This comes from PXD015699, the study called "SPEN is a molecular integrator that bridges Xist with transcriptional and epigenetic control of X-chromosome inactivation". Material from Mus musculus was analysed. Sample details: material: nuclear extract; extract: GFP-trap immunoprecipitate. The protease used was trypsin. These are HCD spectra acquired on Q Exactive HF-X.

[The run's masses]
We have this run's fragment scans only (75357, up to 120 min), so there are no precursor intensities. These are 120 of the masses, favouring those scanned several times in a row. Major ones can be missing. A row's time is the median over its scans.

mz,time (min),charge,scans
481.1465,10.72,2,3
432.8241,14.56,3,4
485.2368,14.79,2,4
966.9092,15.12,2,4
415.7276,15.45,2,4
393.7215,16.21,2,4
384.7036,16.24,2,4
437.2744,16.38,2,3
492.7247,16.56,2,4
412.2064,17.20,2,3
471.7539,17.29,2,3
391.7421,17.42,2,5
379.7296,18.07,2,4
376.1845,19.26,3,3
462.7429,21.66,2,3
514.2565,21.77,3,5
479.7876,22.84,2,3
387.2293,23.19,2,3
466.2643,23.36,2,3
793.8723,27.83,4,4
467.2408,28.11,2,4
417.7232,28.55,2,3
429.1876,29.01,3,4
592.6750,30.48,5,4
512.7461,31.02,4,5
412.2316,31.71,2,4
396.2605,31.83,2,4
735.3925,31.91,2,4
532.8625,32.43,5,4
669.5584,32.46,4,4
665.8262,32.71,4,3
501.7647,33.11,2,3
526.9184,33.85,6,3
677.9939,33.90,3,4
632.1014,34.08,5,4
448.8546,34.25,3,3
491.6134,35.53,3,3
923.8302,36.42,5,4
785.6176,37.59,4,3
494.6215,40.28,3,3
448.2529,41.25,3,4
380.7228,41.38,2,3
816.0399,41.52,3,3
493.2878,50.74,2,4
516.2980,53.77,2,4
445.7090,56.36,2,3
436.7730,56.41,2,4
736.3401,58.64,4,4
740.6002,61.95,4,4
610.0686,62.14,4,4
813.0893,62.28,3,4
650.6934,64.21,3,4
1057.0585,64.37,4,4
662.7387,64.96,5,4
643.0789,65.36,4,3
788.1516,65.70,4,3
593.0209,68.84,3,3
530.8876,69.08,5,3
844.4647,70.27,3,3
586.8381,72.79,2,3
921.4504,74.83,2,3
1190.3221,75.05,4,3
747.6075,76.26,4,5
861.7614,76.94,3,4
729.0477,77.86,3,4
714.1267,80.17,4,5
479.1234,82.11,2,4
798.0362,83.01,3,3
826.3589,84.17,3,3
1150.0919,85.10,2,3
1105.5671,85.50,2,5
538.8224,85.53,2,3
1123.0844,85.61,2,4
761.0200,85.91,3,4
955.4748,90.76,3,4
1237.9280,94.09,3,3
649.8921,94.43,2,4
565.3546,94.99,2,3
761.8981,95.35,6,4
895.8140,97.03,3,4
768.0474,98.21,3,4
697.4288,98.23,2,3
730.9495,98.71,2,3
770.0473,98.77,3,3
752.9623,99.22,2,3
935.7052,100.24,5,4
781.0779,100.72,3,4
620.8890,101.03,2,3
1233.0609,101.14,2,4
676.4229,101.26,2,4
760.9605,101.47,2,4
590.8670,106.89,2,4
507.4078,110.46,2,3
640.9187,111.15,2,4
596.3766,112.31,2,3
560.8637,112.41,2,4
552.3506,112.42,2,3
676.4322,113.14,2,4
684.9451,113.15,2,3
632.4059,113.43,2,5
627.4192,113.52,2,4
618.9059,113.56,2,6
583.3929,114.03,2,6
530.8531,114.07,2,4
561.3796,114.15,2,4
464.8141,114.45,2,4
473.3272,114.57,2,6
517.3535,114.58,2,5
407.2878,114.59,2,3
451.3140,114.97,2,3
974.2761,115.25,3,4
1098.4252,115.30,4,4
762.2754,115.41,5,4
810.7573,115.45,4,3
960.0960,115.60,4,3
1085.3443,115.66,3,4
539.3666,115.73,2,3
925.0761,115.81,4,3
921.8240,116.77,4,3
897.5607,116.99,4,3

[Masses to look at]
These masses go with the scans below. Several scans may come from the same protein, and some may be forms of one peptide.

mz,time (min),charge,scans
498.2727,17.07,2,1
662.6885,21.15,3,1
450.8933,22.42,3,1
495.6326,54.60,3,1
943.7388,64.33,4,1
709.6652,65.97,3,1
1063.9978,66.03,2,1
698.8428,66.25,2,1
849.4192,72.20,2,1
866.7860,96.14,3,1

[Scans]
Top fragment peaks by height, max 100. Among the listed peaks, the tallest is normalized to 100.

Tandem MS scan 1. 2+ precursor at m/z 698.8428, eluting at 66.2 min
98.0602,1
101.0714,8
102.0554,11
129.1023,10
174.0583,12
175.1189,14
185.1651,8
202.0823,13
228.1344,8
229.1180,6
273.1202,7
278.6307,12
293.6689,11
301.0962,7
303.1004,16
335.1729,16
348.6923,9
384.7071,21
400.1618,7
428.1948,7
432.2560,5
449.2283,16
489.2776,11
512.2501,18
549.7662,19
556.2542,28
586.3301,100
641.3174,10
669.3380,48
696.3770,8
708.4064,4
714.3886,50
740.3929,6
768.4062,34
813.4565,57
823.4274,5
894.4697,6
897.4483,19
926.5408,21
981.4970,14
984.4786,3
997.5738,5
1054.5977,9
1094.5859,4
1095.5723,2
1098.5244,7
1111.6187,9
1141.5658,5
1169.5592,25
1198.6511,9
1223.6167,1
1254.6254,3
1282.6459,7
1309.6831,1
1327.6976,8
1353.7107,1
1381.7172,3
Interpretation: (+42.01)-MELSADYLREK
Estimated probability: 90%
Peak identities: 102.06 -> immonium E | 129.10 -> y_1-H2O | 174.06 -> b_1 | 303.10 -> b_2 | 432.26 -> y_3 | 708.41 -> y_5 | 823.43 -> y_6 | 894.47 -> y_7 | 981.50 -> y_8 | 1094.59 -> y_9 | 1223.62 -> y_10

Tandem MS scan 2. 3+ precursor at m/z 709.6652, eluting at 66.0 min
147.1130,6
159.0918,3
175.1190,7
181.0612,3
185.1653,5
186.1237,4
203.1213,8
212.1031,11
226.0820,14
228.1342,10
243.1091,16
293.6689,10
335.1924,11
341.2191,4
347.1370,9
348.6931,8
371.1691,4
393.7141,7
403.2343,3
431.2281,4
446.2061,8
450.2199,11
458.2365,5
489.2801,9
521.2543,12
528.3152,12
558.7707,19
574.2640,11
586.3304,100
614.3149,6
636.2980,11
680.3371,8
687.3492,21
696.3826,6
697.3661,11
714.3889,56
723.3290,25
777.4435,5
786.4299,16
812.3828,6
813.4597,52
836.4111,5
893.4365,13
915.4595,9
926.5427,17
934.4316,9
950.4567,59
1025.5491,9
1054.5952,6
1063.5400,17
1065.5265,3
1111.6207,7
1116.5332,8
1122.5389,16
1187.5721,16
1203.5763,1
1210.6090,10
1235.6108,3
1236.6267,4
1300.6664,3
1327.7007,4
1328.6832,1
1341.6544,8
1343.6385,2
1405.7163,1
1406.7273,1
Interpretation: NQQDDGKMFIGGLSWDTSK
Estimated probability: 99%
Peak identities: 147.11 -> y_1 | 226.08 -> b_2-NH3 | 228.13 -> int(IGG) | 243.11 -> b_2 | 335.19 -> y_3 | 341.22 -> int(IGGL) | 371.17 -> b_3 | 450.22 -> y_4 | 636.30 -> y_5 | 723.33 -> y_6 | 836.41 -> y_7 | 893.44 -> y_8 | 934.43 -> y_17-NH3²⁺ | 950.46 -> y_9 | 1063.54 -> y_10 | 1210.61 -> y_11 | 1341.65 -> y_12

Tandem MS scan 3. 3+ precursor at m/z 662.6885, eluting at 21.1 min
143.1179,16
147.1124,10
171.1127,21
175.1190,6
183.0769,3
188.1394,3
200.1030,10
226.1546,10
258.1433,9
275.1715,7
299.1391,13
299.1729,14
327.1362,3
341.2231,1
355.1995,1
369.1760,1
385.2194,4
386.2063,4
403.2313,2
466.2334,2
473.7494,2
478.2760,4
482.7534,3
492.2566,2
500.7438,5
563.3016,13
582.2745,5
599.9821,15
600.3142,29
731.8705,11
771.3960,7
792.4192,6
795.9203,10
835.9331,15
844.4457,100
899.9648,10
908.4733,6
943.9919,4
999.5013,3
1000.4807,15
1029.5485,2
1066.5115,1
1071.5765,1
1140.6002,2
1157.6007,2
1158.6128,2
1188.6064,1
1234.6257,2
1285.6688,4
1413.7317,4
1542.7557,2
Interpretation: VAQPKEVYRQQQQQQK
Estimated probability: 99%
Peak identities: 143.12 -> a_2 | 147.11 -> y_1 | 171.11 -> b_2 | 200.10 -> int(AQ) | 226.15 -> int(PK) | 258.14 -> y_2-NH3 | 275.17 -> y_2 | 299.17 -> b_3 | 355.20 -> int(PKE) | 385.22 -> y_3-H2O | 386.21 -> y_3-NH3 | 403.23 -> y_3 | 563.30 -> y_13³⁺ | 731.87 -> y_11²⁺ | 792.42 -> b_13²⁺ | 795.92 -> y_12²⁺ | 835.93 -> y_13-NH3²⁺ | 844.45 -> y_13²⁺ | 899.96 -> y_14-NH3²⁺ | 908.47 -> y_14²⁺ | 943.99 -> y_15²⁺ | 1234.63 -> y_9

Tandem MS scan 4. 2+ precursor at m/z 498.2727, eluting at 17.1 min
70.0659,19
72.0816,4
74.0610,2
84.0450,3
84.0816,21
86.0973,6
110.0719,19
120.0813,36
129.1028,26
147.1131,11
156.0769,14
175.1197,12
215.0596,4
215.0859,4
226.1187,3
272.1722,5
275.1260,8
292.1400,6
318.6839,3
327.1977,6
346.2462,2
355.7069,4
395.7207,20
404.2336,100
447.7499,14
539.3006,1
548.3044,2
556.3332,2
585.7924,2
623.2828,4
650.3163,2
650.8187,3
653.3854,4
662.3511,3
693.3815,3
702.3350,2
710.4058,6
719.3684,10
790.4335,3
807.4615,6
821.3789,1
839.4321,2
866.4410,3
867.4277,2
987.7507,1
Interpretation: TSPGPAGRPR
Estimated probability: 99%
Peak identities: 70.07 -> immonium P | 74.06 -> a_1 | 175.12 -> y_1 | 226.12 -> int(GPA) | 272.17 -> y_2 | 318.68 -> y_6-NH3²⁺ | 327.20 -> y_6²⁺ | 355.71 -> y_7²⁺ | 395.72 -> y_8-NH3²⁺ | 404.23 -> y_8²⁺ | 447.75 -> y_9²⁺ | 539.30 -> y_5-NH3 | 556.33 -> y_5 | 653.39 -> y_6 | 693.38 -> y_7-NH3 | 710.41 -> y_7 | 790.43 -> y_8-NH3 | 807.46 -> y_8

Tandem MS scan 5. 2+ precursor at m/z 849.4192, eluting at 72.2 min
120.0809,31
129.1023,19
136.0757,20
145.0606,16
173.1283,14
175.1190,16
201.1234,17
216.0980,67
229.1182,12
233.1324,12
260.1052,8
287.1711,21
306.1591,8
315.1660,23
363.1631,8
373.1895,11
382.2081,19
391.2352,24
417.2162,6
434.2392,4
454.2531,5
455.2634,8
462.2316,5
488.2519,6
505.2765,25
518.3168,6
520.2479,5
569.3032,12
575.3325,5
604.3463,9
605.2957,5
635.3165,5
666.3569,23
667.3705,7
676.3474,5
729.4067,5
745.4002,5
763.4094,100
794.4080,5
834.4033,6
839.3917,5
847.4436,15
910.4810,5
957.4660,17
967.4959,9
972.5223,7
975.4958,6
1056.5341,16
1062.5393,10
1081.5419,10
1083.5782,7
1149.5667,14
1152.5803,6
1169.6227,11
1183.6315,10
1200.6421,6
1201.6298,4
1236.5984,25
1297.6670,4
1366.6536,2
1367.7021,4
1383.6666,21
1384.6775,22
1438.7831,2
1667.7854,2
Interpretation: SGAVFSSSQGWVNPFK
Estimated probability: 99%
Peak identities: 120.08 -> immonium F | 129.10 -> y_1-H2O | 145.06 -> b_2 | 216.10 -> b_3 | 287.17 -> a_4 | 315.17 -> b_4 | 391.24 -> y_3 | 434.24 -> a_5 | 462.23 -> b_5 | 488.25 -> y_8²⁺ | 505.28 -> y_4 | 604.35 -> y_5 | 847.44 -> y_7 | 975.50 -> y_8 | 1062.54 -> y_9 | 1149.57 -> y_10 | 1236.60 -> y_11 | 1366.65 -> y_12-NH3 | 1383.67 -> y_12 | 1384.68 -> y_12 isotope
Likely also present: QMLVPHGLLGPGPVANGFPPGGPGGPK/3 at m/z 850.12, with 260.11 -> b_2 | 373.19 -> b_3 | 455.26 -> y_5 | 569.30 -> y_7 | 666.36 -> y_8 | 763.41 -> y_9 | 910.48 -> y_10 | 967.50 -> y_11 | 1081.54 -> y_12 | 1152.58 -> y_13

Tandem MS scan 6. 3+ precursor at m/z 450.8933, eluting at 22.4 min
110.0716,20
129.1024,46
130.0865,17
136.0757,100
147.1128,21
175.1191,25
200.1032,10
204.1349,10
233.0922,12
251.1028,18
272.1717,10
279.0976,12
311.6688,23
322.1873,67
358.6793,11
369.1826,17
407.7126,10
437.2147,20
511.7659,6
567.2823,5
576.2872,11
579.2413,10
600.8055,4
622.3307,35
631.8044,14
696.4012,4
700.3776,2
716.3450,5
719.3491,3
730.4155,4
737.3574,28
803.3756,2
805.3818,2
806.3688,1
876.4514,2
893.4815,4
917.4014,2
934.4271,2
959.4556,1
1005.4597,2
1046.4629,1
Interpretation: AQEEYERVQAK
Estimated probability: 99%
Peak identities: 129.10 -> y_1-H2O | 130.09 -> y_1-NH3 | 136.08 -> immonium Y | 147.11 -> y_1 | 200.10 -> b_2 | 511.77 -> y_8²⁺ | 567.28 -> y_9-H2O²⁺ | 576.29 -> y_9²⁺ | 631.80 -> y_10-NH3²⁺ | 730.42 -> y_6 | 876.45 -> y_7-NH3 | 893.48 -> y_7 | 1005.46 -> b_8
Likely also present: YDGKDFR/2 at m/z 450.71, with 175.12 -> y_1 | 279.10 -> b_2 | 322.19 -> y_2 | 437.21 -> y_3 | 579.24 -> b_5 | 622.33 -> y_5 | 737.36 -> y_6

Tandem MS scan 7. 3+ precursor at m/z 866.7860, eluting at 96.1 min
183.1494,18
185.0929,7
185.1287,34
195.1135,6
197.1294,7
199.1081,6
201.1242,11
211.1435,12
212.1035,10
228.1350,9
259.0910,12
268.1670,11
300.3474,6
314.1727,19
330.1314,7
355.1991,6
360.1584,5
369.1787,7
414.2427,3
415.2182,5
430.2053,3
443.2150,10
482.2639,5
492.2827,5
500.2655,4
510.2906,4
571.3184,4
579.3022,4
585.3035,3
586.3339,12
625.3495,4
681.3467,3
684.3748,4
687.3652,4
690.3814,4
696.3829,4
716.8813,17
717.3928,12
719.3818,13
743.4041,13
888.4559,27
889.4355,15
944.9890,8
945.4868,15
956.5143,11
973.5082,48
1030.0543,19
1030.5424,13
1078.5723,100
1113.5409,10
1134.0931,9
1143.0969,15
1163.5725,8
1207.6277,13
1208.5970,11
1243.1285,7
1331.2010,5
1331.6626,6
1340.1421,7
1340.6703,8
Interpretation: LAEEPLGLEVDQFLEDVRLQER
Estimated probability: 90%
Peak identities: 183.15 -> int(PL-CO) | 185.13 -> b_2 | 211.14 -> int(PL) | 259.09 -> int(EE) | 268.17 -> int(PLG) | 314.17 -> b_3 | 330.13 -> int(AEE) | 415.22 -> a_4 | 443.22 -> b_4 | 510.29 -> int(PLGLE) | 684.37 -> y_5-NH3 | 716.88 -> y_11²⁺ | 888.46 -> y_14²⁺ | 944.99 -> y_15²⁺ | 945.49 -> y_15²⁺ isotope | 973.51 -> y_16²⁺ | 1030.05 -> y_17²⁺ | 1078.57 -> y_18²⁺ | 1134.09 -> y_19-H2O²⁺ | 1143.10 -> y_19²⁺ | 1207.63 -> y_20²⁺ | 1243.13 -> y_21²⁺

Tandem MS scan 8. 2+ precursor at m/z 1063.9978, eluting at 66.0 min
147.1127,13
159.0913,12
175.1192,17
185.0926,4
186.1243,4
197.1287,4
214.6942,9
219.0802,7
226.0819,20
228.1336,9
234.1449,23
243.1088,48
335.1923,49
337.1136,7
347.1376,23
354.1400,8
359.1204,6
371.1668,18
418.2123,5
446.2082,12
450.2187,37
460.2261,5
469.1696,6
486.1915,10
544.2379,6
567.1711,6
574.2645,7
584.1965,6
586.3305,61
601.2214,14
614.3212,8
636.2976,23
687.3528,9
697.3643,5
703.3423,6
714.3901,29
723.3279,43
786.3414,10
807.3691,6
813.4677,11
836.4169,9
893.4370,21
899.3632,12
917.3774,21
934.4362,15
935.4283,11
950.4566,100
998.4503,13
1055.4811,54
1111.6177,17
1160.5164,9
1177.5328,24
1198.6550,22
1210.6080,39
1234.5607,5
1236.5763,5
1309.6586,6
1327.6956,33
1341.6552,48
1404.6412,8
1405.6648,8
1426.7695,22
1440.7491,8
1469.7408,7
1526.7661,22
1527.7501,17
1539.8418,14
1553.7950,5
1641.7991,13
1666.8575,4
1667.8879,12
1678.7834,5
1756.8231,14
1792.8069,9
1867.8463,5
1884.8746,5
Same neutral mass as scan 2, in a different charge state and at about the same time. Recurring here: that scan's y_4, y_5, y_6, y_7, y_8, y_9, y_11 and y_12.
Interpretation: NQQDDGKMFIGGLSWDTSK
Estimated probability: 99%
Peak identities: 147.11 -> y_1 | 159.09 -> immonium W | 186.12 -> int(GK) | 226.08 -> b_2-NH3 | 228.13 -> int(IGG) | 234.14 -> y_2 | 243.11 -> b_2 | 335.19 -> y_3 | 354.14 -> b_3-NH3 | 359.12 -> int(QDD) | 371.17 -> b_3 | 450.22 -> y_4 | 469.17 -> b_4-NH3 | 486.19 -> b_4 | 584.20 -> b_5-NH3 | 601.22 -> b_5 | 636.30 -> y_5 | 723.33 -> y_6 | 786.34 -> b_7 | 836.42 -> y_7 | 893.44 -> y_8 | 899.36 -> b_8-H2O | 917.38 -> b_8 | 934.44 -> y_17-NH3²⁺ | 950.46 -> y_9 | 998.45 -> y_18-NH3²⁺ | 1055.48 -> precursor-NH3²⁺ | 1177.53 -> b_10 | 1210.61 -> y_11 | 1234.56 -> b_11 | 1341.66 -> y_12 | 1469.74 -> y_13 | 1526.77 -> y_14 | 1641.80 -> y_15 | 1756.82 -> y_16 | 1792.81 -> b_16 | 1867.85 -> y_17-NH3 | 1884.87 -> y_17

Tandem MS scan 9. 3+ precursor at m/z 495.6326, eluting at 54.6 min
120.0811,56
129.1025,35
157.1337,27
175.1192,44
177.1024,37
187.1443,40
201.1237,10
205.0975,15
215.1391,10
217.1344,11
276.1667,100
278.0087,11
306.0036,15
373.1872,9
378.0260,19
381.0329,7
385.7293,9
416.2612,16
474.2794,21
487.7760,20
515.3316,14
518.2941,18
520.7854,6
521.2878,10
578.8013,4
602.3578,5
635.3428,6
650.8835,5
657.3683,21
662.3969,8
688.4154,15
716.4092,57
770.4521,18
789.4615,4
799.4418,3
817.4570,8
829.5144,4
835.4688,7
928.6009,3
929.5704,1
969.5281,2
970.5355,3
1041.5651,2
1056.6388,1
Interpretation: AIPFQVAQKEILK
Estimated probability: 99%
Peak identities: 120.08 -> immonium F | 129.10 -> y_1-H2O | 157.13 -> a_2 | 187.14 -> y_3²⁺ | 602.36 -> y_10²⁺ | 650.88 -> y_11²⁺ | 829.51 -> y_7 | 1056.64 -> y_9

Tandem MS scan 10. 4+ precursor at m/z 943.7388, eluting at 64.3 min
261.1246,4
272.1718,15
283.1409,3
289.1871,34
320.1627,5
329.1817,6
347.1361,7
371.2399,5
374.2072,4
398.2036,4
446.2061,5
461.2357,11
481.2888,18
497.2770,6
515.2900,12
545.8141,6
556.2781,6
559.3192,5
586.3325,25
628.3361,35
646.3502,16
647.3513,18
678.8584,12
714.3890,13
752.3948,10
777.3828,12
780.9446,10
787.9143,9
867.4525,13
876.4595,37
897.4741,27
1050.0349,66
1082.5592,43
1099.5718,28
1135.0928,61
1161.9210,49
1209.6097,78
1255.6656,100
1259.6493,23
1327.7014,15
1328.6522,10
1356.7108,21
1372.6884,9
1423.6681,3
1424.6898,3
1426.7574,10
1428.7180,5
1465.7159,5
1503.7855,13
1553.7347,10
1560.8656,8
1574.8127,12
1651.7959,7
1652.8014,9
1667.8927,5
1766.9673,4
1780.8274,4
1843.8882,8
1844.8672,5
Interpretation: none found

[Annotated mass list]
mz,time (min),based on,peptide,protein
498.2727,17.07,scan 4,TSPGPAGRPR,Noc2l
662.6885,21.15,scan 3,VAQPKEVYRQQQQQQK,Hnrnpdl
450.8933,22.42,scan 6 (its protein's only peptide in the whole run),AQEEYERVQAK,Ccdc59 (rests on one peptide)
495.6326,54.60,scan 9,AIPFQVAQKEILK,Aen
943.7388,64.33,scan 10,unlabelled,-
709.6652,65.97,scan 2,NQQDDGKMFIGGLSWDTSK,Hnrnpdl
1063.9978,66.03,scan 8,NQQDDGKMFIGGLSWDTSK,Hnrnpdl
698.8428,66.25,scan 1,(+42.01)-MELSADYLREK,Bola2
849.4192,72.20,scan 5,SGAVFSSSQGWVNPFK,Wdhd1
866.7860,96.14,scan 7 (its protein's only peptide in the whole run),LAEEPLGLEVDQFLEDVRLQER,Nop53 (rests on one peptide)

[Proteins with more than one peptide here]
- Scans 2, 3 and 8: 2 peptides of Heterogeneous nuclear ribonucleoprotein D-like (Hnrnpdl, Q9Z130). These scans cover residues 24-42 and 188-203 of its 301 residues.